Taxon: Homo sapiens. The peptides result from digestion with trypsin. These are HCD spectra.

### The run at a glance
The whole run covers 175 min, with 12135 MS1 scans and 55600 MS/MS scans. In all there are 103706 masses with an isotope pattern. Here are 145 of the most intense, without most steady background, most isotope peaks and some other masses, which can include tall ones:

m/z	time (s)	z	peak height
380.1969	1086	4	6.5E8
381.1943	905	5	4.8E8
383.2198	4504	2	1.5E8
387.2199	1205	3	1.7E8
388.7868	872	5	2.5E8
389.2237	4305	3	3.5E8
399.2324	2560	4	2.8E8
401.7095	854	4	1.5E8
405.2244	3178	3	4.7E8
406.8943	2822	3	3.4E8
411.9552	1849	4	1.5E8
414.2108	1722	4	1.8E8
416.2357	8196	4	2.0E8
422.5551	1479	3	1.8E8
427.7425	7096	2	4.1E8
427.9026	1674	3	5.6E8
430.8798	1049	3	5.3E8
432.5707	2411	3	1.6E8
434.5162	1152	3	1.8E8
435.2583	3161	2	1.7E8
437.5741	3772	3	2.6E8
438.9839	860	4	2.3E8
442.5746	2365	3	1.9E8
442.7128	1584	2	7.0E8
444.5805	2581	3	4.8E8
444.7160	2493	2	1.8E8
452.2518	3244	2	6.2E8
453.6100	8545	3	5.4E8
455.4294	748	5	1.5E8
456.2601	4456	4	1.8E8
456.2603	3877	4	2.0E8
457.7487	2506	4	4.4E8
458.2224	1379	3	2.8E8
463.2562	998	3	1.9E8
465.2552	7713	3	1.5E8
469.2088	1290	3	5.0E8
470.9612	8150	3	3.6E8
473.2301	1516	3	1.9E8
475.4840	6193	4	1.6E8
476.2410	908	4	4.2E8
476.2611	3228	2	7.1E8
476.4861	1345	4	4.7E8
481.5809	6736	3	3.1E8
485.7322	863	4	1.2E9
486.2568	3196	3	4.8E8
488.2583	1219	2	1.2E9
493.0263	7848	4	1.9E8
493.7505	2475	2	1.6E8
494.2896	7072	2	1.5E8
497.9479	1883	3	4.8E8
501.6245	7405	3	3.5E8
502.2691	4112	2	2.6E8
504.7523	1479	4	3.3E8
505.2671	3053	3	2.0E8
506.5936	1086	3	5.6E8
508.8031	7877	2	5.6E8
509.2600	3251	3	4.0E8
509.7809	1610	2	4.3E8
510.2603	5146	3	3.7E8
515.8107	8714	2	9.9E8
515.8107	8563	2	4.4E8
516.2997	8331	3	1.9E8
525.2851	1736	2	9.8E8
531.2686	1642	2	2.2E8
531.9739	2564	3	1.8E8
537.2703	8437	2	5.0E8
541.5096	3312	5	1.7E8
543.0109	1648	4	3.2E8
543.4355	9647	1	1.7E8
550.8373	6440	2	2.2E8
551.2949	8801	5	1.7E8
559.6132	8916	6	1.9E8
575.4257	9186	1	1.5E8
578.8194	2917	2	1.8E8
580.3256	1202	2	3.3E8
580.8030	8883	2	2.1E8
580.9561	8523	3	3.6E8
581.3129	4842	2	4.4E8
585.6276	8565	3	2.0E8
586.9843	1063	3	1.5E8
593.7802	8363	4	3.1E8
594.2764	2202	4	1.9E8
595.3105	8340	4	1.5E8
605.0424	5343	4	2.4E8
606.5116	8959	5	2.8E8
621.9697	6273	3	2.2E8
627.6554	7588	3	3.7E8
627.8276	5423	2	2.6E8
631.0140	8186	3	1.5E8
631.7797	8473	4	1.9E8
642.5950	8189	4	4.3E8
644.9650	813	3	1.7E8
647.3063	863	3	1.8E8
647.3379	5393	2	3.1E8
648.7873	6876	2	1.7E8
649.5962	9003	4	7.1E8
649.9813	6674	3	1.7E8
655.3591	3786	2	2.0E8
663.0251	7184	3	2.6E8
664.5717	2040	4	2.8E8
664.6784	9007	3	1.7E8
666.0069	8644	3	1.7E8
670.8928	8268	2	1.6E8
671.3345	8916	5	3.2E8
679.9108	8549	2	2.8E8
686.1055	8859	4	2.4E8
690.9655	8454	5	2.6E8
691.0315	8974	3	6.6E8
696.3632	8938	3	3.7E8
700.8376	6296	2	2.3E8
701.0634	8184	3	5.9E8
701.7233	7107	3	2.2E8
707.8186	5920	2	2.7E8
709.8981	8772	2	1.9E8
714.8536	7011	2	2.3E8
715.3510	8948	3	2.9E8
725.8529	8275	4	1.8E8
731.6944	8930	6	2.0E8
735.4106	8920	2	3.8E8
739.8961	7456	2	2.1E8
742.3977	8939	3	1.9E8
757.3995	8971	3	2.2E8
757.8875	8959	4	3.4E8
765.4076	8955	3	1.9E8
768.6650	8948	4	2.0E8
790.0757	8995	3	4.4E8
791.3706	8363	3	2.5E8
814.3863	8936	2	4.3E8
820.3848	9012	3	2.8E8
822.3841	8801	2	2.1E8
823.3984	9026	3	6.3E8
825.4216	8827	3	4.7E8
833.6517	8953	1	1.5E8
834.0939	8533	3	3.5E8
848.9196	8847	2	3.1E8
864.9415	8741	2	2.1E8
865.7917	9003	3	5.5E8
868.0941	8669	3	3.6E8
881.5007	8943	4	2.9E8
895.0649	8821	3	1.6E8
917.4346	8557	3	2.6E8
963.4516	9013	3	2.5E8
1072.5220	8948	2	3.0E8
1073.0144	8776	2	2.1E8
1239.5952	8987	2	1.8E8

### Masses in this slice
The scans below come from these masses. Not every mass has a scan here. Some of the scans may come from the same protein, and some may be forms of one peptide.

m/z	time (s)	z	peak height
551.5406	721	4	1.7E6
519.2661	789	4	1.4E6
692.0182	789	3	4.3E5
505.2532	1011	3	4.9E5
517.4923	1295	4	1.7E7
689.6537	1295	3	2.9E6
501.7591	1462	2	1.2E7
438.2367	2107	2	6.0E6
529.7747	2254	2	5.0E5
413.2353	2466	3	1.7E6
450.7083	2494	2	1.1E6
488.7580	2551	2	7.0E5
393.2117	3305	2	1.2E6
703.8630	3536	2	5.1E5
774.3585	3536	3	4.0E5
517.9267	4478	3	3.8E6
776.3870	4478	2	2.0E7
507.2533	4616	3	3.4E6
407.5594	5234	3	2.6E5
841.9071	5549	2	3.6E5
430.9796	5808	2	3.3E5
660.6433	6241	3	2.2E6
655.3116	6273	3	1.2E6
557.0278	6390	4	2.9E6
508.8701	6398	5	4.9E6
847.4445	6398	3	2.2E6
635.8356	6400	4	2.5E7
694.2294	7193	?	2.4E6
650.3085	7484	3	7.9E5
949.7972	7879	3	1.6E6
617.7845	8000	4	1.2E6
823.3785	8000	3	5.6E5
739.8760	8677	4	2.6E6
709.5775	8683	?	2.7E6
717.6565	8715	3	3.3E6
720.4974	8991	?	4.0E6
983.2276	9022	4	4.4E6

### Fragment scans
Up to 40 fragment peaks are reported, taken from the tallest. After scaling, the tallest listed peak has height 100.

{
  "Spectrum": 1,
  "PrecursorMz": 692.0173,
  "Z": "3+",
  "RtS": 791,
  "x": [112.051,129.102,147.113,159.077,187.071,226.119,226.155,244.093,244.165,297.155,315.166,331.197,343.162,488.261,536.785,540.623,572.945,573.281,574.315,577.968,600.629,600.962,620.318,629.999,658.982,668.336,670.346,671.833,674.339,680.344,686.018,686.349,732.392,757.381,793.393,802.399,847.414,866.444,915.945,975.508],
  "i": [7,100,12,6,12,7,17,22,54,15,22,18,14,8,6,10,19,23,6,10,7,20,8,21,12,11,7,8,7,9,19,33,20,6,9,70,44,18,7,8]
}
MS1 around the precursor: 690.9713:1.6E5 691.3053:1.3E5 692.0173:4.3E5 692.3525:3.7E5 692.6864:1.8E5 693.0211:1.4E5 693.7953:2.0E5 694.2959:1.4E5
Proposed peptide: ADGVKPQTNSTKN[+0.9840]SAAATSPK
Confidence in the match: 99%
Source protein: Calcium/calmodulin-dependent protein kinase type II subunit beta (CAMK2B, Q13554)
Assignments: 147.11 y1; 244.17 y2; 331.20 y3; 574.32 y6; 732.39 y8; 847.41 y9; 975.51 y10; 488.26 y10(2+); 802.40 y16(2+); 866.44 y17(2+); 630.00 y19(3+); 668.34 y20(3+); 187.07 b2; 244.09 b3; 343.16 b4; 671.83 b13(2+); 915.95 b19(2+); 129.10 y1-H2O; 226.16 y2-H2O; 793.39 y16-H2O(2+); 159.08 a2; 315.17 a4; 686.02 parent-H2O(3+); 686.35 parent-NH3(3+); 226.12 internal PQ

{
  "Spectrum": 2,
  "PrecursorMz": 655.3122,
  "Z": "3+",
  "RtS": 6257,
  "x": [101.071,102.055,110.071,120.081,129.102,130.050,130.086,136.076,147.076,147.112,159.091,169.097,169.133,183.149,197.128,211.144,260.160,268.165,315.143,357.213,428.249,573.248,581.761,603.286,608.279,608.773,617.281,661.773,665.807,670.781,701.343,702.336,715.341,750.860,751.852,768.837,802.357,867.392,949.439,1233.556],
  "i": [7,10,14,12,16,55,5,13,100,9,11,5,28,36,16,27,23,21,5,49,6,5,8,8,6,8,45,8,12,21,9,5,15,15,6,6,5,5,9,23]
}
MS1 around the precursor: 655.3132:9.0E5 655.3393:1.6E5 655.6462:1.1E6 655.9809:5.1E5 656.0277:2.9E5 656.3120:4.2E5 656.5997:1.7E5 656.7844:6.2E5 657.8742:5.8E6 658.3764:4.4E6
Proposed peptide: WQNVHFHC[+57.0215]SGAP[+15.9949]VAPLQ
Confidence in the match: 25%
Source protein: Calcium/calmodulin-dependent protein kinase type II subunit beta (CAMK2B, Q13554), if the peptide is right
Assignments: 147.08 y1; 260.16 y2; 357.21 y3; 428.25 y4; 315.14 b2; 949.44 b7; 768.84 b13(2+); 130.05 y1-NH3; 169.10 internal AP; 183.15 internal PL-CO; 211.14 internal PL; 268.17 internal VAP; 101.07 immonium Q; 110.07 immonium H; 120.08 immonium F; 159.09 immonium W

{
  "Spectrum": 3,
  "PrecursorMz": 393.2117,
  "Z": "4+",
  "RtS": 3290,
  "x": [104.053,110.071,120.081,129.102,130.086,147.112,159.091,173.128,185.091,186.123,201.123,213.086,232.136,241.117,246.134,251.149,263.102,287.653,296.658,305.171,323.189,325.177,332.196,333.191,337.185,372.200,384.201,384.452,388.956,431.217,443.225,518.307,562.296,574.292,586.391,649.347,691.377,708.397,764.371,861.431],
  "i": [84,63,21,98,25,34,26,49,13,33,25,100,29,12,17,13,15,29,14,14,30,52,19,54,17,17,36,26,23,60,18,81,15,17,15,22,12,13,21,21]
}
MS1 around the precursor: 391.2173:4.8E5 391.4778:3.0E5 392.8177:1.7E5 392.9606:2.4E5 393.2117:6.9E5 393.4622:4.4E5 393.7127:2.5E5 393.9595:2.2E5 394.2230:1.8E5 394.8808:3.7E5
Proposed peptide: KEIHTVPDMGKWK selected as M+1
Confidence in the match: 99%
Source protein: Serine/threonine-protein phosphatase 2A activator (PTPA, Q15257)
Assignments: 147.11 y1; 333.19 y2; 518.31 y4; 649.35 y5; 325.18 y5(2+); 764.37 y6; 861.43 y7; 431.22 y7(2+); 305.17 b5(2+); 708.40 b6; 129.10 y1-H2O; 130.09 y1-NH3; 241.12 b2-NH3; 246.13 b4-NH3(2+); 296.66 b5-NH3(2+); 691.38 b6-NH3; 173.13 internal TV-CO; 185.09 internal PD-CO; 186.12 internal GK; 201.12 internal TV; 213.09 internal PD; 251.15 internal IH; 372.20 internal GKW; 104.05 immonium M; 110.07 immonium H; 159.09 immonium W

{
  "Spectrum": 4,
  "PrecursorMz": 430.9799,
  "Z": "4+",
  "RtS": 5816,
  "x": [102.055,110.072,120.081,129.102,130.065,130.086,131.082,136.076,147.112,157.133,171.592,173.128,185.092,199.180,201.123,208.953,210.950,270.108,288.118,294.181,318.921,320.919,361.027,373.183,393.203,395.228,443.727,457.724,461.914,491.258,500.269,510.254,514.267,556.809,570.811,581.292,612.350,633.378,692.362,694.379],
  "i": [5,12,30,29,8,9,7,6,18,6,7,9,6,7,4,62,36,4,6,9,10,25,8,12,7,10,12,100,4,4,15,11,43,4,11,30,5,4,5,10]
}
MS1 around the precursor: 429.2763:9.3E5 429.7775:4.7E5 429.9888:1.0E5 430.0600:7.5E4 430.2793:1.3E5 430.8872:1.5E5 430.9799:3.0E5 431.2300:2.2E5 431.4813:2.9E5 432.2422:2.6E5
Proposed peptide: RTN[+0.9840]QRGAEILADTFK
Confidence in the match: 95%
Source protein: N(G),N(G)-dimethylarginine dimethylaminohydrolase 1 (DDAH1, O94760)
Assignments: 147.11 y1; 294.18 y2; 395.23 y3; 510.25 y4; 581.29 y5; 694.38 y6; 373.18 b3; 393.20 b7(2+); 457.72 b8(2+); 514.27 b9(2+); 570.81 b10(2+); 129.10 y1-H2O; 130.09 y1-NH3; 270.11 internal ADT-H2O; 288.12 internal ADT; 102.06 immonium E; 120.08 immonium F

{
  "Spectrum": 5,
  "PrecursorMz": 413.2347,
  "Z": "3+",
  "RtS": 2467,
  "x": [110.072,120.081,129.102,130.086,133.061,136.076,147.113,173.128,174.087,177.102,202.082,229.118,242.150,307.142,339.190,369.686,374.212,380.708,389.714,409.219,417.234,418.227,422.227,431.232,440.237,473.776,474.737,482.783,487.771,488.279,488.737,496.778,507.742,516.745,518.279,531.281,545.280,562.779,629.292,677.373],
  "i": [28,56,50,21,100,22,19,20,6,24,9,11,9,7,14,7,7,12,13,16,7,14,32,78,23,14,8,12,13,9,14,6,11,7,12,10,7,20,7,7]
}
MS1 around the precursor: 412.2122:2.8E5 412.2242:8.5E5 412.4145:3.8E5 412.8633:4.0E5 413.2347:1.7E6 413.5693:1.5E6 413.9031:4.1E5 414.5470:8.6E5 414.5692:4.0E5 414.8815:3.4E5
Proposed peptide: NSKPIHTTILN
Confidence in the match: 99%
Source protein: Calcium/calmodulin-dependent protein kinase type II subunit beta (CAMK2B, Q13554) (or a close relative)
Assignments: 133.06 y1; 202.08 b2; 677.37 b6; 339.19 b6(2+); 389.71 b7(2+); 440.24 b8(2+); 496.78 b9(2+); 229.12 y2-NH3; 409.22 b4-H2O; 380.71 b7-H2O(2+); 431.23 b8-H2O(2+); 487.77 b9-H2O(2+); 174.09 a2; 110.07 immonium H

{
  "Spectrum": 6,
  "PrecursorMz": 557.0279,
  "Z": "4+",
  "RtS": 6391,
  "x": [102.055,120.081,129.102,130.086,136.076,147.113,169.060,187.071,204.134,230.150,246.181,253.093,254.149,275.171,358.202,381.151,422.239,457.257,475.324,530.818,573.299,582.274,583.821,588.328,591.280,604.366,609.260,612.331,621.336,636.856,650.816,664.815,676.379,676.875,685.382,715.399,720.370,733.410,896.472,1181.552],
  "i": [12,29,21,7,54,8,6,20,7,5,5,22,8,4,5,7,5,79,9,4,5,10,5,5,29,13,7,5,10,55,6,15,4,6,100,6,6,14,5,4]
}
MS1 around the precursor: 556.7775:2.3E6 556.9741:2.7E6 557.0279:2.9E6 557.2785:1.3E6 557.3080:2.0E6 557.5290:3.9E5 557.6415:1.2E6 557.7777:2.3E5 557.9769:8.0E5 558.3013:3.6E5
Proposed peptide: DHQLDTRVSEFYEETKVK selected as M+1
Confidence in the match: 99%
Source protein: Probable bifunctional dTTP/UTP pyrophosphatase/methyltransferase protein (ASMTL, O95671)
Assignments: 147.11 y1; 246.18 y2; 475.32 y4; 604.37 y5; 733.41 y6; 896.47 y7; 253.09 b2; 381.15 b3; 609.26 b5; 1181.55 b10; 591.28 b10(2+); 664.82 b11(2+); 129.10 y1-H2O; 130.09 y1-NH3; 715.40 y6-H2O; 358.20 y6-H2O(2+); 582.27 b10-H2O(2+); 102.06 immonium E; 120.08 immonium F; 136.08 immonium Y

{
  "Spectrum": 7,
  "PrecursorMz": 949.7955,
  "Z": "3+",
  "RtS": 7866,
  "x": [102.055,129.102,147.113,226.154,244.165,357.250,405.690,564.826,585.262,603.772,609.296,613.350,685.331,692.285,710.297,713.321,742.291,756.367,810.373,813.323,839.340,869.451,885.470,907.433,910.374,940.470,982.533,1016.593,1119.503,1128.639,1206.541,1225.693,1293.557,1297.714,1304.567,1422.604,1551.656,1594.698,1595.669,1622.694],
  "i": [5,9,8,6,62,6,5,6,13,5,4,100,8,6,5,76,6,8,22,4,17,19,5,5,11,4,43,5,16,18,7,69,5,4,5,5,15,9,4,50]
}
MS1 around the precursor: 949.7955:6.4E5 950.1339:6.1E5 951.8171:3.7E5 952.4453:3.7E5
Proposed peptide: [+42.0106]-AEGERQPPPDSSEEAPPATQNFIIPK
Confidence in the match: 99%
Source protein: Serine/threonine-protein phosphatase 2A activator (PTPA, Q15257)
Assignments: 147.11 y1; 244.17 y2; 357.25 y3; 1128.64 y10; 564.83 y10(2+); 1225.69 y11; 613.35 y11(2+); 585.26 b5; 713.32 b6; 810.37 b7; 405.69 b7(2+); 907.43 b8; 1119.50 b10; 1206.54 b11; 603.77 b11(2+); 1422.60 b13; 1551.66 b14; 1622.69 b15; 129.10 y1-H2O; 226.15 y2-H2O; 1594.70 a15; 609.30 internal PPATQN; 102.06 immonium E

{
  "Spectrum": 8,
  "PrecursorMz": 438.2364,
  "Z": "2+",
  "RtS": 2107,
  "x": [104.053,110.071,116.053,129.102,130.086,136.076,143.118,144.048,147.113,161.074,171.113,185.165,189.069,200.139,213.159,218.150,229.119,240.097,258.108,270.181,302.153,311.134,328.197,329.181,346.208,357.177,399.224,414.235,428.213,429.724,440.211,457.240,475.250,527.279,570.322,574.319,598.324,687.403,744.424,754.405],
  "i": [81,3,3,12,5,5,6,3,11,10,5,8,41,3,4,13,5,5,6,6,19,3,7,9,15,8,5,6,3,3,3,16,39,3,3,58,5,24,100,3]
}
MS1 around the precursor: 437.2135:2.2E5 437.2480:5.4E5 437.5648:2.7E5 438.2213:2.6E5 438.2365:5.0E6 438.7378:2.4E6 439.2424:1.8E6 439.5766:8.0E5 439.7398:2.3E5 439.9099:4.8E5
Proposed peptide: MGLVEQAK
Confidence in the match: 99%
Source protein: Calcium/calmodulin-dependent protein kinase type II subunit beta (CAMK2B, Q13554)
Assignments: 147.11 y1; 218.15 y2; 346.21 y3; 475.25 y4; 574.32 y5; 687.40 y6; 744.42 y7; 189.07 b2; 302.15 b3; 129.10 y1-H2O; 130.09 y1-NH3; 200.14 y2-H2O; 328.20 y3-H2O; 329.18 y3-NH3; 457.24 y4-H2O; 161.07 a2; 429.72 parent-NH3(2+); 143.12 internal GL-CO; 171.11 internal GL; 185.17 internal LV-CO; 213.16 internal LV; 229.12 internal VE; 240.10 internal EQ-H2O; 258.11 internal EQ; 270.18 internal GLV; 357.18 internal VEQ; 399.22 internal GLVE; 428.21 internal VEQA; 104.05 immonium M

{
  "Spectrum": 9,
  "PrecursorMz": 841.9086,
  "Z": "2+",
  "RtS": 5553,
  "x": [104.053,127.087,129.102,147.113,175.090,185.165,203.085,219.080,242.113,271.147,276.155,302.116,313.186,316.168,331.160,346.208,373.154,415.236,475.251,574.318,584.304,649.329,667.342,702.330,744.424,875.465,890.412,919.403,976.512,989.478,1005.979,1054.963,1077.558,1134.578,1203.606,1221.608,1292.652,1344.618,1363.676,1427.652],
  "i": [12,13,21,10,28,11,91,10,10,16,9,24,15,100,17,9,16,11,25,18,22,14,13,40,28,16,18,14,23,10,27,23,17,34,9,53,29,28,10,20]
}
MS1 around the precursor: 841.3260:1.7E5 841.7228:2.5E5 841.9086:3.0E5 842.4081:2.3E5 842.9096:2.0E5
Against scan 8, this peptide measures about 807.34 Da heavier. The peaks in common include scan 8's y1, y3, y4, y5 and y7.
Proposed peptide: MSTAASGTTMGLVEQAK
Confidence in the match: 99%
Source protein: Calcium/calmodulin-dependent protein kinase type II subunit beta (CAMK2B, Q13554)
Assignments: 147.11 y1; 346.21 y3; 475.25 y4; 574.32 y5; 744.42 y7; 875.47 y8; 976.51 y9; 1077.56 y10; 1134.58 y11; 1221.61 y12; 1292.65 y13; 1363.68 y14; 219.08 b2; 129.10 y1-H2O; 1203.61 y12-H2O; 302.12 b3-H2O; 373.15 b4-H2O; 331.16 internal STAA; 104.05 immonium M

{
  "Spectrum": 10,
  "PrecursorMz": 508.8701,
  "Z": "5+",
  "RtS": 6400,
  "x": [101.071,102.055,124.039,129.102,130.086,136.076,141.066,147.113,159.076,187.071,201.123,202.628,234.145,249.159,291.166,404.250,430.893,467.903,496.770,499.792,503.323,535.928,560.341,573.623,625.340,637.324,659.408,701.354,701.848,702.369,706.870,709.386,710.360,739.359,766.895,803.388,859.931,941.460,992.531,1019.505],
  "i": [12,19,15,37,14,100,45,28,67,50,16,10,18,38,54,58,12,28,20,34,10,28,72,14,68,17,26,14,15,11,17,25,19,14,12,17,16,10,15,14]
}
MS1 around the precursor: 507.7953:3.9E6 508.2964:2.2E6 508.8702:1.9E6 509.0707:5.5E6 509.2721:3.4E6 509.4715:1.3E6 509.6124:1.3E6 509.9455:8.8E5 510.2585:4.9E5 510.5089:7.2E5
Proposed peptide: GEEVDVARAERQHQLYVGVLGSK
Confidence in the match: 99%
Source protein: N(G),N(G)-dimethylarginine dimethylaminohydrolase 1 (DDAH1, O94760)
Assignments: 147.11 y1; 234.15 y2; 291.17 y3; 404.25 y4; 202.63 y4(2+); 503.32 y5; 560.34 y6; 659.41 y7; 709.39 y19(3+); 187.07 b2; 739.36 b13(2+); 803.39 b14(2+); 535.93 b14(3+); 859.93 b15(2+); 573.62 b15(3+); 941.46 b16(2+); 1019.51 b18(2+); 129.10 y1-H2O; 130.09 y1-NH3; 159.08 a2; 101.07 immonium Q; 102.06 immonium E; 136.08 immonium Y

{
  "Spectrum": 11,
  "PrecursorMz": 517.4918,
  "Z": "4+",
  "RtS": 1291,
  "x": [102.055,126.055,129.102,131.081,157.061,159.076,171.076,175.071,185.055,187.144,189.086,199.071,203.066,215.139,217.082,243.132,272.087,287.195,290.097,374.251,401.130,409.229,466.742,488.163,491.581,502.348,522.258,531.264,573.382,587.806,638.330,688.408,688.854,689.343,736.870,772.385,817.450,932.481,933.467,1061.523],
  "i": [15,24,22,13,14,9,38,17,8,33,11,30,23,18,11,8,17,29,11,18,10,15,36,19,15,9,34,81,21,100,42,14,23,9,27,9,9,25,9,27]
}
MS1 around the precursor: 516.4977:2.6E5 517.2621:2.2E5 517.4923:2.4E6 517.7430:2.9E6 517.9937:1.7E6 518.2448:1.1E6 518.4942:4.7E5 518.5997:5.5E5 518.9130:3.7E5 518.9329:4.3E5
Proposed peptide: ESSDSANTTIEDEDAKARK
Confidence in the match: 99%
Source protein: a variant or close relative of Calcium/calmodulin-dependent protein kinase type II subunit beta (CAMK2B, Q13554)
Assignments: 374.25 y3; 502.35 y4; 573.38 y5; 287.20 y5(2+); 688.41 y6; 817.45 y7; 409.23 y7(2+); 932.48 y8; 466.74 y8(2+); 1061.52 y9; 531.26 y9(2+); 587.81 y10(2+); 638.33 y11(2+); 688.85 y12(2+); 217.08 b2; 129.10 y1-H2O; 522.26 y9-H2O(2+); 736.87 y13-H2O(2+); 772.39 y14-H2O(2+); 199.07 b2-H2O; 401.13 b4-H2O; 488.16 b5-H2O; 102.06 a1; 189.09 a2; 131.08 internal SA-CO; 157.06 internal SS-H2O; 159.08 internal SA; 175.07 internal SS; 185.06 internal SD-H2O; 187.14 internal TI-CO; 203.07 internal SD; 215.14 internal TI; 243.13 internal IE; 272.09 internal SSD-H2O; 290.10 internal SSD

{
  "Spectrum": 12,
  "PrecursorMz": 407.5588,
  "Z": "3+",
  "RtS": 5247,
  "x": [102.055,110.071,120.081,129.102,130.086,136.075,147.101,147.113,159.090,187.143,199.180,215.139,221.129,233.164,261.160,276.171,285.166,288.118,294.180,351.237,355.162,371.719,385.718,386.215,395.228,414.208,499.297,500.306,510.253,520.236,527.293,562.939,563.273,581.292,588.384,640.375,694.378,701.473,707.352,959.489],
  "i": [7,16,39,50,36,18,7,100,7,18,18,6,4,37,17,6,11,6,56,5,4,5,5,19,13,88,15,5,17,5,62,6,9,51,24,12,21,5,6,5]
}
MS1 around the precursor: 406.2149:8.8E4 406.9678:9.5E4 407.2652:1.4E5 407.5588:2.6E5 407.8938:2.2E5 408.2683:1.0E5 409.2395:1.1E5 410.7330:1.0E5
Compared with scan 4, the neutral mass is about 500.24 Da lighter. Shared peaks include that scan's y1, y2, y3, y4, y5 and y6.
Proposed peptide: RGAEILADTFK
Confidence in the match: 99%
Source protein: N(G),N(G)-dimethylarginine dimethylaminohydrolase 1 (DDAH1, O94760)
Assignments: 147.11 y1; 294.18 y2; 395.23 y3; 510.25 y4; 581.29 y5; 694.38 y6; 285.17 b3; 414.21 b4; 527.29 b5; 640.38 b6; 129.10 y1-H2O; 130.09 y1-NH3; 276.17 y2-H2O; 386.22 a4; 499.30 a5; 288.12 internal ADT; 102.06 immonium E; 120.08 immonium F

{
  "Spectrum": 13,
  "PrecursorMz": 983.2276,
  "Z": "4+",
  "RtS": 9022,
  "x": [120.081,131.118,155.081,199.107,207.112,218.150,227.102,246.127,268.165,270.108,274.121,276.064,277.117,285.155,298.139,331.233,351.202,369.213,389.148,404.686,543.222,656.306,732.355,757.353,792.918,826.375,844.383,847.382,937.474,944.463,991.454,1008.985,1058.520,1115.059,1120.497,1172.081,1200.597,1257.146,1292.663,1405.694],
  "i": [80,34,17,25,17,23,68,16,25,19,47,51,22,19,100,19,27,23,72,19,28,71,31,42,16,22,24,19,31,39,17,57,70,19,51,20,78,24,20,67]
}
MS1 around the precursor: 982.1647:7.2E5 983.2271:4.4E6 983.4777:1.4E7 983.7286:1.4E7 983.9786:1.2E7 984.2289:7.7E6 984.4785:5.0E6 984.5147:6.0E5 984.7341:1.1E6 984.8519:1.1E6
Proposed peptide: IC[+57.0215]DPGLTSFEPEALGNLVEGMDFHRFYFENLLAK
Confidence in the match: 99%
Source protein: Calcium/calmodulin-dependent protein kinase type II subunit beta (CAMK2B, Q13554)
Assignments: 218.15 y2; 331.23 y3; 792.92 y12(2+); 944.46 y15(2+); 1008.99 y16(2+); 1058.52 y17(2+); 1115.06 y18(2+); 1172.08 y19(2+); 1200.60 y20(2+); 1292.66 y22(2+); 1405.69 y24(2+); 937.47 y24(3+); 274.12 b2; 389.15 b3; 543.22 b5; 656.31 b6; 757.35 b7; 844.38 b8; 991.45 b9; 1120.50 b10; 826.38 b8-H2O; 246.13 a2; 155.08 internal PG; 199.11 internal EP-CO; 227.10 internal EP; 268.17 internal PGL; 270.11 internal DPG; 276.06 internal C[+57.0215]D; 277.12 internal FE; 285.16 internal LGN; 298.14 internal PEA; 369.21 internal PGLT; 120.08 immonium F

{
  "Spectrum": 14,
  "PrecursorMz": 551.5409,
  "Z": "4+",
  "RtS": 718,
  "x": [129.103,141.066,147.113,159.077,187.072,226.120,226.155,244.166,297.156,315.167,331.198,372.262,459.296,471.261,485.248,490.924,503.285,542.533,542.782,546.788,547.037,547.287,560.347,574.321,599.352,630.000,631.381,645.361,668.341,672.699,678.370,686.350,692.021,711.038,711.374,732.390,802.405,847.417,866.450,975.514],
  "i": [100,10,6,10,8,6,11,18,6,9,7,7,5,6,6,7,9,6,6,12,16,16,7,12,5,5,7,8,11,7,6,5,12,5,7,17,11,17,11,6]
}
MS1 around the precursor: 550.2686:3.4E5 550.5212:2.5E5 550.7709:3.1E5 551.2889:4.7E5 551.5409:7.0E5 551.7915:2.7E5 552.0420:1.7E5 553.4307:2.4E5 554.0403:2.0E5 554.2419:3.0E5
Proposed peptide: KADGVKPQTNSTKN[+0.9840]SAAATSPK selected as M+1
Confidence in the match: 90%
Source protein: Calcium/calmodulin-dependent protein kinase type II subunit beta (CAMK2B, Q13554)
Assignments: 147.11 y1; 244.17 y2; 331.20 y3; 503.29 y5; 574.32 y6; 645.36 y7; 732.39 y8; 847.42 y9; 975.51 y10; 802.41 y16(2+); 866.45 y17(2+); 630.00 y19(3+); 668.34 y20(3+); 692.02 y21(3+); 315.17 b3; 471.26 b5; 599.35 b6; 678.37 b13(2+); 490.92 b14(3+); 129.10 y1-H2O; 226.16 y2-H2O; 297.16 b3-H2O; 546.79 parent-H2O(4+); 547.04 parent-NH3(4+); 141.07 internal SA-H2O; 159.08 internal SA; 187.07 internal AD; 226.12 internal PQ; 547.29 parent-NH3(4+) isotope

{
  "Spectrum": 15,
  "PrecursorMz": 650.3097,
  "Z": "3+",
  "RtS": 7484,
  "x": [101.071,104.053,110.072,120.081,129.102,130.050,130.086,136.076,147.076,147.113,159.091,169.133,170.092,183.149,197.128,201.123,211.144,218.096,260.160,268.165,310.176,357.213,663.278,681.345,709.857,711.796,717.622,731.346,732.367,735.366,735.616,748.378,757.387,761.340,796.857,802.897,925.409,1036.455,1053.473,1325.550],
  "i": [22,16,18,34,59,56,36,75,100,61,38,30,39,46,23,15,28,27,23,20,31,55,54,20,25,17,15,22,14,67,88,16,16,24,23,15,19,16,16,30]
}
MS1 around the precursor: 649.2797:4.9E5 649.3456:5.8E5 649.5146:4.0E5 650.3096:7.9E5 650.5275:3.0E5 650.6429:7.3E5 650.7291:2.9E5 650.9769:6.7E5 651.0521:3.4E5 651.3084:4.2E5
Proposed peptide: WQN[+0.9840]VHFHC[+57.0215]SGAPVAPLQ
Confidence in the match: 70%
Other candidates: WQ[+0.9840]NVHFHC[+57.0215]SGAPVAPLQ [15%]
The peaks do not settle the modification site.
Source protein: Calcium/calmodulin-dependent protein kinase type II subunit beta (CAMK2B, Q13554)
Assignments (top candidate): 147.08 y1; 260.16 y2; 357.21 y3; 1325.55 b11; 663.28 b11(2+); 761.34 b13(2+); 796.86 b14(2+); 130.05 y1-NH3; 268.17 internal APV; 101.07 immonium Q; 110.07 immonium H; 120.08 immonium F; 159.09 immonium W

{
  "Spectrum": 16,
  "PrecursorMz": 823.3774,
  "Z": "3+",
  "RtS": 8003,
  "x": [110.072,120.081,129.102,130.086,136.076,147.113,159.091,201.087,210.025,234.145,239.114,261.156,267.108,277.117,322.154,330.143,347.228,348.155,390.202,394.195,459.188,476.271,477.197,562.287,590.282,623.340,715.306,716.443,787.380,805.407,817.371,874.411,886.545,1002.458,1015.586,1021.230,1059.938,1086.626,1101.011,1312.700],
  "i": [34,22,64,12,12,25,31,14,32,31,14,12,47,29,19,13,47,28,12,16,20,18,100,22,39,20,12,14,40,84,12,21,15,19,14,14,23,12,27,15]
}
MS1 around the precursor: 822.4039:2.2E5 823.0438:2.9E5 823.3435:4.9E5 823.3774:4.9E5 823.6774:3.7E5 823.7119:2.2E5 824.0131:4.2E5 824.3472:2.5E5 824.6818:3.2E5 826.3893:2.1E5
Proposed peptide: HEFSVDMTC[+57.0215]GGC[+57.0215]AEAVSRVLNK selected as M+1
Confidence in the match: 90%
Source protein: Copper transport protein ATOX1 (ATOX1, O00244)
Assignments: 147.11 y1; 261.16 y2; 716.44 y6; 886.55 y8; 1015.59 y9; 1086.63 y10; 1101.01 y20(2+); 267.11 b2; 715.31 b6; 129.10 y1-H2O; 130.09 y1-NH3; 239.11 a2; 817.37 parent-NH3(3+); 110.07 immonium H; 120.08 immonium F

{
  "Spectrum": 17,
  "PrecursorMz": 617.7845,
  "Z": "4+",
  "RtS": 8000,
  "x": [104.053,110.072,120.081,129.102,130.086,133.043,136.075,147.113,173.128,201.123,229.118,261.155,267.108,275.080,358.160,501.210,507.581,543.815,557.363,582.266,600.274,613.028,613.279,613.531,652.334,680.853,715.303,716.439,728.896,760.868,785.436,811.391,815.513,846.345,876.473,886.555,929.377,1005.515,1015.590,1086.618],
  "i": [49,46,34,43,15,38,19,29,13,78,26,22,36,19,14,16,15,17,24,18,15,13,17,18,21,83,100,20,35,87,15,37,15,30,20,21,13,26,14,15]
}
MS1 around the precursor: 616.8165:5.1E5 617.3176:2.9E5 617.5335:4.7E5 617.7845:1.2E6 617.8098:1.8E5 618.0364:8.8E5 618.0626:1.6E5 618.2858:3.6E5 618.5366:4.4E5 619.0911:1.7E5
Proposed peptide: HEFSVDMTC[+57.0215]GGC[+57.0215]AEAVSRVLNK selected as M+1
Confidence in the match: 99%
Source protein: Copper transport protein ATOX1 (ATOX1, O00244)
Assignments: 147.11 y1; 261.16 y2; 716.44 y6; 815.51 y7; 886.56 y8; 1015.59 y9; 1086.62 y10; 543.82 y10(2+); 652.33 y12(2+); 680.85 y13(2+); 760.87 y14(2+); 507.58 y14(3+); 811.39 y15(2+); 267.11 b2; 501.21 b4; 600.27 b5; 715.30 b6; 358.16 b6(2+); 846.35 b7; 129.10 y1-H2O; 130.09 y1-NH3; 582.27 b5-H2O; 929.38 b8-H2O; 613.03 parent-H2O(4+); 613.28 parent-NH3(4+); 275.08 internal C[+57.0215]GG; 104.05 immonium M; 110.07 immonium H; 120.08 immonium F; 133.04 immonium C(cam); 613.53 parent-NH3(4+) isotope

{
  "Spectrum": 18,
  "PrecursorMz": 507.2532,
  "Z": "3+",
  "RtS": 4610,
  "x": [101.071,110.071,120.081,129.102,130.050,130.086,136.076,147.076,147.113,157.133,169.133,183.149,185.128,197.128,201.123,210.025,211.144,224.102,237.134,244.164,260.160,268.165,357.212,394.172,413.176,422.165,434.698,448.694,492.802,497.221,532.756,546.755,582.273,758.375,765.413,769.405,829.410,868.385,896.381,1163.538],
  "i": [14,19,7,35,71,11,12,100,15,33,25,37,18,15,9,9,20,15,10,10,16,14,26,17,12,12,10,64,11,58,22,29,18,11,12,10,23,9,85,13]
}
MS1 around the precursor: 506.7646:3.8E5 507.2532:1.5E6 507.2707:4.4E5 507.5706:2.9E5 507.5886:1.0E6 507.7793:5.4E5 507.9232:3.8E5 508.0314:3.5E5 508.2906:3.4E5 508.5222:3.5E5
Proposed peptide: VHFHC[+57.0215]SGAPVAPLQ
Confidence in the match: 99%
Source protein: Calcium/calmodulin-dependent protein kinase type II subunit beta (CAMK2B, Q13554)
Assignments: 147.08 y1; 260.16 y2; 357.21 y3; 237.13 b2; 413.18 b7(2+); 896.38 b8; 448.69 b8(2+); 497.22 b9(2+); 546.76 b10(2+); 1163.54 b11; 582.27 b11(2+); 130.05 y1-NH3; 868.39 a8; 169.13 internal PV-CO; 183.15 internal PL-CO; 197.13 internal PV; 211.14 internal PL; 268.17 internal APV; 101.07 immonium Q; 110.07 immonium H; 120.08 immonium F

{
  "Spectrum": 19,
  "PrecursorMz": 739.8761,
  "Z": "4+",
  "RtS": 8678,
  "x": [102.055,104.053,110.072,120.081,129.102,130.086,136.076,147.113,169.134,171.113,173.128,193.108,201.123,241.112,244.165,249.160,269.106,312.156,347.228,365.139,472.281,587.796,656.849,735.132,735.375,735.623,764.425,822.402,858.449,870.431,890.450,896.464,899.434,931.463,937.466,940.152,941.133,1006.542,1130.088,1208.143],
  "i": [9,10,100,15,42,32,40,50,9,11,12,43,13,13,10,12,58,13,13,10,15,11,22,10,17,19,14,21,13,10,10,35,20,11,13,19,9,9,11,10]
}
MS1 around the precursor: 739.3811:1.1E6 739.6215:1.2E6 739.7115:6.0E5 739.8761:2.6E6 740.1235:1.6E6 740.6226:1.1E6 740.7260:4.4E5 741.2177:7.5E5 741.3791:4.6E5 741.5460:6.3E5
Proposed peptide: HMNSAGVLATLRNYDYYASRVPESIK selected as M+1
Confidence in the match: 90%
Source protein: 3'(2'),5'-bisphosphate nucleotidase 1 (BPNT1, O95861)
Assignments: 147.11 y1; 347.23 y3; 656.85 y11(2+); 1130.09 y19(2+); 1208.14 y21(2+); 858.45 y23(3+); 896.46 y24(3+); 940.15 y25(3+); 269.11 b2; 822.40 b15(2+); 870.43 b23(3+); 899.43 b24(3+); 129.10 y1-H2O; 130.09 y1-NH3; 365.14 b3-H2O; 241.11 a2; 735.38 parent-NH3(4+); 173.13 internal SI-CO; 201.12 internal SI; 102.06 immonium E; 104.05 immonium M; 110.07 immonium H; 136.08 immonium Y; 735.62 parent-NH3(4+) isotope

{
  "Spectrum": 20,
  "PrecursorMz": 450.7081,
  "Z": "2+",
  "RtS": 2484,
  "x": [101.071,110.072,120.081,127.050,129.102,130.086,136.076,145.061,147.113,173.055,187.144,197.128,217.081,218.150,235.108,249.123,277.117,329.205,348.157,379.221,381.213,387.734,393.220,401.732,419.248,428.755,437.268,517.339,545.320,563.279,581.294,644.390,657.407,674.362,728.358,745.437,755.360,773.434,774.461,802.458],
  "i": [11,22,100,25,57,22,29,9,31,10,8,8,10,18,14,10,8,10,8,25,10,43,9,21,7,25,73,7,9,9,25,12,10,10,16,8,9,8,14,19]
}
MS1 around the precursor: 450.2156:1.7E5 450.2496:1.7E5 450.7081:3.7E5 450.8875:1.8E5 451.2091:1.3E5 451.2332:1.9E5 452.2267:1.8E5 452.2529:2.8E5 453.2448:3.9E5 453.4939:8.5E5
Proposed peptide: GDFEAYAK
Confidence in the match: 99%
Source protein: Calcium/calmodulin-dependent protein kinase type II subunit beta (CAMK2B, Q13554)
Assignments: 147.11 y1; 218.15 y2; 381.21 y3; 581.29 y5; 728.36 y6; 173.06 b2; 129.10 y1-H2O; 130.09 y1-NH3; 563.28 y5-H2O; 145.06 a2; 348.16 internal FEA; 120.08 immonium F; 136.08 immonium Y

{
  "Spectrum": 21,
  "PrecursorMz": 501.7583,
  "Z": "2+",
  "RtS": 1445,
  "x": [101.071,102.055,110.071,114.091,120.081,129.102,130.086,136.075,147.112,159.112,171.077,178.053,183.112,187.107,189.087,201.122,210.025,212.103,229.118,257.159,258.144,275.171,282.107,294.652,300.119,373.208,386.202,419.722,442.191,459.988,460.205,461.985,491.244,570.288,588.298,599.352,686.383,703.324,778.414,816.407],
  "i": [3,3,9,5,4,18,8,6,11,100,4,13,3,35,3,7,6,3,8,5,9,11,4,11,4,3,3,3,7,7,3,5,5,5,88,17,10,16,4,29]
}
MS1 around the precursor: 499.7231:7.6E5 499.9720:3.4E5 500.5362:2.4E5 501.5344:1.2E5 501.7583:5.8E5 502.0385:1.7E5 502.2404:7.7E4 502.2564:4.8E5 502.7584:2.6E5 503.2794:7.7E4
Proposed peptide: SVIDPSEQK
Confidence in the match: 99%
Source protein: Isoform 8 of Ankyrin repeat and sterile alpha motif domain-containing protein 1B (ANKS1B, Q7Z6G8-8)
Assignments: 147.11 y1; 275.17 y2; 491.24 y4; 588.30 y5; 294.65 y5(2+); 703.32 y6; 816.41 y7; 187.11 b2; 129.10 y1-H2O; 130.09 y1-NH3; 257.16 y2-H2O; 258.14 y2-NH3; 386.20 y3-H2O; 570.29 y5-H2O; 159.11 a2; 201.12 internal ID-CO; 229.12 internal ID; 282.11 internal DPS-H2O; 300.12 internal DPS; 442.19 internal PSEQ; 101.07 immonium Q; 102.06 immonium E

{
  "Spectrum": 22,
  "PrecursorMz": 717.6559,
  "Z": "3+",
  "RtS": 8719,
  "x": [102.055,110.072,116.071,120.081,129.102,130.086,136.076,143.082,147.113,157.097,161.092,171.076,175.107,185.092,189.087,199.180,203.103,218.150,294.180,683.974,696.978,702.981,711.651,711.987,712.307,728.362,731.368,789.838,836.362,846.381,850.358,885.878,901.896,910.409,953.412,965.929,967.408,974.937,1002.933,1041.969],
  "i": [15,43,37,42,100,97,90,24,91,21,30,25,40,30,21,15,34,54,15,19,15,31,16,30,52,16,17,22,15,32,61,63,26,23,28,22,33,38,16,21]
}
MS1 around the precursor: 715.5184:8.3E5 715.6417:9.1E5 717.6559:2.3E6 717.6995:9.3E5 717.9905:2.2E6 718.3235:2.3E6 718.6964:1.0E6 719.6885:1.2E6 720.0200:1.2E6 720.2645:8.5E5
Proposed peptide: TTEQLIEAVNNGDFEAYAK and a calcium ion in place of two protons (+37.947 Da), position not fixed by the fragments
Confidence in the match: 40%
Source protein: Calcium/calmodulin-dependent protein kinase type II subunit beta (CAMK2B, Q13554), if the peptide is right
Assignments: 147.11 y1; 218.15 y2; 728.36 y6; 789.84 y14(2+); 846.38 y15(2+); 910.41 y16(2+); 974.94 y17(2+); 683.97 y18(3+); 203.10 b2; 129.10 y1-H2O; 130.09 y1-NH3; 901.90 y16-NH3(2+); 965.93 y17-H2O(2+); 185.09 b2-H2O; 175.11 a2; 711.65 parent-H2O(3+); 711.99 parent-NH3(3+); 102.06 immonium E; 120.08 immonium F; 136.08 immonium Y

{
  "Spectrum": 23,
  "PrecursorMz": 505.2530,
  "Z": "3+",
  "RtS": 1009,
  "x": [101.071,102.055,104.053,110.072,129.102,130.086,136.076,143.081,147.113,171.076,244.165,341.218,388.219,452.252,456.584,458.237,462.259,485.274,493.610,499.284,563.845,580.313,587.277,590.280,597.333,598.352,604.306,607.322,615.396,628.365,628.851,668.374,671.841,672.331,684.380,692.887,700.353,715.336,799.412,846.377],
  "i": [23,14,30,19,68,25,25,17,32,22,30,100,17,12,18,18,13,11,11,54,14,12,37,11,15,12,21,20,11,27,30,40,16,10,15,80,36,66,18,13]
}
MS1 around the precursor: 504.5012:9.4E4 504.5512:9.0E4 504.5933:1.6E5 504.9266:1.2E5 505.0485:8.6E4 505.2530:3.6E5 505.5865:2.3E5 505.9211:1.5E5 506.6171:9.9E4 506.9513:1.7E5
Proposed peptide: ARTEEQMAQQPPK
Confidence in the match: 99%
Source protein: GRAM domain-containing protein 4 (GRAMD4, Q6IC98)
Assignments: 147.11 y1; 244.17 y2; 341.22 y3; 597.33 y5; 668.37 y6; 799.41 y7; 458.24 b4; 587.28 b5; 715.34 b6; 846.38 b7; 129.10 y1-H2O; 130.09 y1-NH3; 452.25 y4-NH3; 580.31 y5-NH3; 101.07 immonium Q; 102.06 immonium E; 104.05 immonium M

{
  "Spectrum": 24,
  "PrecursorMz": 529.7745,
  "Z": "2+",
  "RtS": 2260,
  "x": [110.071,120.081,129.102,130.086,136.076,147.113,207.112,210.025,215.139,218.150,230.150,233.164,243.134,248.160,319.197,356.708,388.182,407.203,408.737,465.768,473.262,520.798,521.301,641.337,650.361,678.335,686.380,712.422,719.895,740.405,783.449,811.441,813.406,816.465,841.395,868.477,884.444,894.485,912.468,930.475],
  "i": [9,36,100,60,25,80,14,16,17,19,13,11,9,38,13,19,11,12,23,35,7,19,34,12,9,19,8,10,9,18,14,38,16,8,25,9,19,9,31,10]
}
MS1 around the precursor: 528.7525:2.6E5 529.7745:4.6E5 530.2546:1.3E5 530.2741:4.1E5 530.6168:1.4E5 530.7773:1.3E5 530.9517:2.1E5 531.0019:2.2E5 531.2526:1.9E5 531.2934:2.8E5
Proposed peptide: AYRTWYAK
Confidence in the match: 90%
Source protein: Serine/threonine-protein phosphatase 2A activator (PTPA, Q15257)
Assignments: 147.11 y1; 218.15 y2; 678.34 b5; 841.40 b6; 129.10 y1-H2O; 130.09 y1-NH3; 207.11 a2; 813.41 a6; 136.08 immonium Y

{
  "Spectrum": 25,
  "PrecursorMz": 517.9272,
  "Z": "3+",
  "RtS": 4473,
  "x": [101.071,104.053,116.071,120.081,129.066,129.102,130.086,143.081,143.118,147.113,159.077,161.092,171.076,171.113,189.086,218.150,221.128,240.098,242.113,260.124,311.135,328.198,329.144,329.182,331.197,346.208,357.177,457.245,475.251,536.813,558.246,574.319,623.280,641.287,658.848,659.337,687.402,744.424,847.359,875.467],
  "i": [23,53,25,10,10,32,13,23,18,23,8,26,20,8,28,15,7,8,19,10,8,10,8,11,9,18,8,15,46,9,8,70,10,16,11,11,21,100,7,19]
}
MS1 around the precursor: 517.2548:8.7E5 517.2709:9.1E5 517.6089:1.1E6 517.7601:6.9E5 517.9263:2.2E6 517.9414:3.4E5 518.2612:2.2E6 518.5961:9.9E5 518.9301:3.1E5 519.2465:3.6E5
Against scan 9, this peptide measures about 131.04 Da lighter. Shared peaks include scan 9's y1, y3, y4, y5, y7 and y8.
Proposed peptide: STAASGTTMGLVEQAK
Confidence in the match: 99%
Source protein: Calcium/calmodulin-dependent protein kinase type II subunit beta (CAMK2B, Q13554)
Assignments: 147.11 y1; 218.15 y2; 346.21 y3; 475.25 y4; 574.32 y5; 687.40 y6; 744.42 y7; 875.47 y8; 189.09 b2; 260.12 b3; 129.10 y1-H2O; 130.09 y1-NH3; 328.20 y3-H2O; 329.18 y3-NH3; 457.25 y4-H2O; 171.08 b2-H2O; 242.11 b3-H2O; 558.25 b7-H2O; 847.36 b10-H2O; 161.09 a2; 143.08 internal AA; 143.12 internal GL-CO; 159.08 internal AS; 171.11 internal GL; 311.14 internal EQA-H2O; 329.14 internal EQA; 357.18 internal VEQ; 101.07 immonium Q; 104.05 immonium M

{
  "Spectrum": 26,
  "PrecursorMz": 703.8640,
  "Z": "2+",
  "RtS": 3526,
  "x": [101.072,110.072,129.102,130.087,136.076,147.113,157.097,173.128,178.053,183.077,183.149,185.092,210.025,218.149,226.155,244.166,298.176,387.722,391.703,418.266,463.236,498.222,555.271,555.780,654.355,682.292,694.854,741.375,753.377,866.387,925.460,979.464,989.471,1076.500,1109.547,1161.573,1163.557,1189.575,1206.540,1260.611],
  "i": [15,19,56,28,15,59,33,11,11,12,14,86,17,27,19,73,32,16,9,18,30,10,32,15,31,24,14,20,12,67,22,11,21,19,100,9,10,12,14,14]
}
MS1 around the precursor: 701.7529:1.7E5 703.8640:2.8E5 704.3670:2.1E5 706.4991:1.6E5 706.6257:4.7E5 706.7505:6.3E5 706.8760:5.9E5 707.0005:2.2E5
Proposed peptide: RTLPADYGDSLAK
Confidence in the match: 90%
Source protein: Upstream-binding protein 1 (UBP1, Q9NZI7)
Assignments: 147.11 y1; 218.15 y2; 418.27 y4; 753.38 y7; 654.36 b6; 989.47 b9; 1076.50 b10; 1189.58 b11; 1260.61 b12; 129.10 y1-H2O; 130.09 y1-NH3; 694.85 parent-H2O(2+); 136.08 immonium Y

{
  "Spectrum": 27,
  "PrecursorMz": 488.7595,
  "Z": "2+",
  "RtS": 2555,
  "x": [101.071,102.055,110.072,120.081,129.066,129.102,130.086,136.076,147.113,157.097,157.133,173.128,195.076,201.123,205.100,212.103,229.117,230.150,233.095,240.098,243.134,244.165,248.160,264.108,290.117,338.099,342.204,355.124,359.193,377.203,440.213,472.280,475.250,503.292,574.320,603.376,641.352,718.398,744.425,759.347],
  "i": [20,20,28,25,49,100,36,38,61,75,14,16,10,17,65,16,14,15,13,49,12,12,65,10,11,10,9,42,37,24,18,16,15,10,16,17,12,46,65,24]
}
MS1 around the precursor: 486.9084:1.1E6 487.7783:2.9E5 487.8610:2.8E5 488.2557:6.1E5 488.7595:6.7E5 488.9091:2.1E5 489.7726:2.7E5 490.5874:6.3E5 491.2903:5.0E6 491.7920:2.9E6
Against scan 8, the neutral mass is about 101.05 Da heavier. Shared peaks include that scan's y1, y4, y5 and y7. Shifted by that mass: scan 8's b2 to 290.12 (b3 here).
Proposed peptide: TMGLVEQAK
Confidence in the match: 99%
Source protein: Calcium/calmodulin-dependent protein kinase type II subunit beta (CAMK2B, Q13554)
Assignments: 147.11 y1; 475.25 y4; 574.32 y5; 744.43 y7; 233.10 b2; 290.12 b3; 129.10 y1-H2O; 130.09 y1-NH3; 201.12 y2-NH3; 205.10 a2; 342.20 internal LVE; 101.07 immonium Q; 102.06 immonium E

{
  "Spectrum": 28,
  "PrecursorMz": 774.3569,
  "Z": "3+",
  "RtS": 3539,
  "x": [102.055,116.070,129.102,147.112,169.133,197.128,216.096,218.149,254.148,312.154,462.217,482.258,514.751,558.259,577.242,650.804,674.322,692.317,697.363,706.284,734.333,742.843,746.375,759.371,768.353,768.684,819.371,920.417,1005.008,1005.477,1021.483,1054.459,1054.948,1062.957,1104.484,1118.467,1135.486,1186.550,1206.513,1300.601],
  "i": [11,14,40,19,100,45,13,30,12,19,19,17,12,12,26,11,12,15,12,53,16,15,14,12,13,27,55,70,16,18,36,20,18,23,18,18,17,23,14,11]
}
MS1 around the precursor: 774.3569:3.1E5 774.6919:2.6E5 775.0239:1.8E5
Proposed peptide: PVDGIKESSDSANTTIEDEDAK
Confidence in the match: 99%
Source protein: Calcium/calmodulin-dependent protein kinase type II subunit beta (CAMK2B, Q13554)
Assignments: 147.11 y1; 218.15 y2; 462.22 y4; 577.24 y5; 706.28 y6; 819.37 y7; 920.42 y8; 1021.48 y9; 1062.96 y20(2+); 197.13 b2; 312.15 b3; 482.26 b5; 514.75 b10(2+); 558.26 b11(2+); 1186.55 b12; 1300.60 b13; 650.80 b13(2+); 129.10 y1-H2O; 1118.47 y10-NH3; 1054.46 y20-NH3(2+); 692.32 b14-H2O(2+); 742.84 b15-H2O(2+); 169.13 a2; 768.35 parent-H2O(3+); 768.68 parent-NH3(3+); 216.10 internal NT; 102.06 immonium E

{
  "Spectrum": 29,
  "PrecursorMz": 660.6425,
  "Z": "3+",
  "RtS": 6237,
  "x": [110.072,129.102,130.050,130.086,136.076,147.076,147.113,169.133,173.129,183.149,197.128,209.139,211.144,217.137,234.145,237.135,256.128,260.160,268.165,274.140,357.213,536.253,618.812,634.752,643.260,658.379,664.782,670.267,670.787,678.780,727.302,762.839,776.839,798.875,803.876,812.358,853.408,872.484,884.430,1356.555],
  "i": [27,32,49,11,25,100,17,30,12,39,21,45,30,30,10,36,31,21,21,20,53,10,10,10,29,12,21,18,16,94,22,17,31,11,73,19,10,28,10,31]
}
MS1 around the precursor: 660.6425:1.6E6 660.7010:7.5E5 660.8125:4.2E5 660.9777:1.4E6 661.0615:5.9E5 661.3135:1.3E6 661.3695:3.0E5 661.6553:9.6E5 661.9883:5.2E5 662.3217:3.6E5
Proposed peptide: W[+31.9898]QNVHFHC[+57.0215]SGAPVAPLQ
Confidence in the match: 35%
Source protein: Calcium/calmodulin-dependent protein kinase type II subunit beta (CAMK2B, Q13554), if the peptide is right
Assignments: 147.08 y1; 260.16 y2; 357.21 y3; 643.26 b10(2+); 1356.56 b11; 678.78 b11(2+); 727.30 b12(2+); 776.84 b13(2+); 812.36 b14(2+); 130.05 y1-NH3; 634.75 b10-NH3(2+); 670.27 b11-NH3(2+); 169.13 internal PV-CO; 183.15 internal PL-CO; 197.13 internal PV; 209.14 internal VH-CO; 211.14 internal PL; 237.14 internal VH; 268.17 internal APV; 110.07 immonium H

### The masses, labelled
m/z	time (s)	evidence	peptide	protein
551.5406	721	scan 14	KADGVKPQTNSTKN[+0.9840]SAAATSPK selected as M+1	CAMK2B
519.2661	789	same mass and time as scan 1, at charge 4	ADGVKPQTNSTKN[+0.9840]SAAATSPK	CAMK2B
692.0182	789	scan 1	ADGVKPQTNSTKN[+0.9840]SAAATSPK	CAMK2B
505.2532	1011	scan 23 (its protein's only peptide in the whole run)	ARTEEQMAQQPPK	GRAMD4 (rests on one peptide)
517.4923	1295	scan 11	ESSDSANTTIEDEDAKARK	a variant or close relative of CAMK2B
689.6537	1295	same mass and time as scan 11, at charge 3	ESSDSANTTIEDEDAKARK	a variant or close relative of CAMK2B
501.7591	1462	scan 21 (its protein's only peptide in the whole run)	SVIDPSEQK	ANKS1B (rests on one peptide)
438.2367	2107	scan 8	MGLVEQAK	CAMK2B
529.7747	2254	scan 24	AYRTWYAK	PTPA
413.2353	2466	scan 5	NSKPIHTTILN	CAMK2B (or a close relative)
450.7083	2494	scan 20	GDFEAYAK	CAMK2B
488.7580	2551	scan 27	TMGLVEQAK	CAMK2B
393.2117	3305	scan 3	KEIHTVPDMGKWK selected as M+1	PTPA
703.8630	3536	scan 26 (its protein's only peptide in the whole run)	RTLPADYGDSLAK	UBP1 (rests on one peptide)
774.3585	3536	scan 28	PVDGIKESSDSANTTIEDEDAK	CAMK2B
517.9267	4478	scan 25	STAASGTTMGLVEQAK	CAMK2B
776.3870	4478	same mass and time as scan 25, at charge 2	STAASGTTMGLVEQAK	CAMK2B
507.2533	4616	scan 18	VHFHC[+57.0215]SGAPVAPLQ	CAMK2B
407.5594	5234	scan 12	RGAEILADTFK	DDAH1
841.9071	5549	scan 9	MSTAASGTTMGLVEQAK	CAMK2B
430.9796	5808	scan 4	RTN[+0.9840]QRGAEILADTFK	DDAH1
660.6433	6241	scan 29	W[+31.9898]QNVHFHC[+57.0215]SGAPVAPLQ (only a guess)	CAMK2B, if the peptide is right
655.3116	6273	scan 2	WQNVHFHC[+57.0215]SGAP[+15.9949]VAPLQ (only a guess)	CAMK2B, if the peptide is right
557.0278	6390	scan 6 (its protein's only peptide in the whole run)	DHQLDTRVSEFYEETKVK selected as M+1	ASMTL (rests on one peptide)
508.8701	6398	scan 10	GEEVDVARAERQHQLYVGVLGSK	DDAH1
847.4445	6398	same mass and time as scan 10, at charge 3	GEEVDVARAERQHQLYVGVLGSK	DDAH1
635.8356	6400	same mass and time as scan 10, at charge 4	GEEVDVARAERQHQLYVGVLGSK	DDAH1
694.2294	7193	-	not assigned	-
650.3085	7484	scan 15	WQN[+0.9840]VHFHC[+57.0215]SGAPVAPLQ (site uncertain)	CAMK2B
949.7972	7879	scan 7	[+42.0106]-AEGERQPPPDSSEEAPPATQNFIIPK	PTPA
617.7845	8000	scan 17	HEFSVDMTC[+57.0215]GGC[+57.0215]AEAVSRVLNK selected as M+1	ATOX1
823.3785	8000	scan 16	HEFSVDMTC[+57.0215]GGC[+57.0215]AEAVSRVLNK selected as M+1	ATOX1
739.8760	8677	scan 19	HMNSAGVLATLRNYDYYASRVPESIK selected as M+1	BPNT1
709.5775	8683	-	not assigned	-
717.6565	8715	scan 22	TTEQLIEAVNNGDFEAYAK + a calcium ion in place of two protons (+37.947 Da) (site open) (only a guess)	CAMK2B, if the peptide is right
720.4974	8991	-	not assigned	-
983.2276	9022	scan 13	IC[+57.0215]DPGLTSFEPEALGNLVEGMDFHRFYFENLLAK	CAMK2B

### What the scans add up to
- Scans 1, 5, 8, 9, 11, 13, 14, 15, 18, 20, 25, 27 and 28: 13 peptides of Calcium/calmodulin-dependent protein kinase type II subunit beta (CAMK2B, Q13554) or of its close relatives. Scans 2, 22 and 29 may belong here too.
- Scans 3, 7 and 24: 3 peptides of Serine/threonine-protein phosphatase 2A activator (PTPA, Q15257). These scans cover residues 2-40 and 139-146 of its 358 residues.
- Scans 4, 10 and 12: 3 peptides of N(G),N(G)-dimethylarginine dimethylaminohydrolase 1 (DDAH1, O94760). These scans cover residues 35-57 and 145-159 of its 285 residues.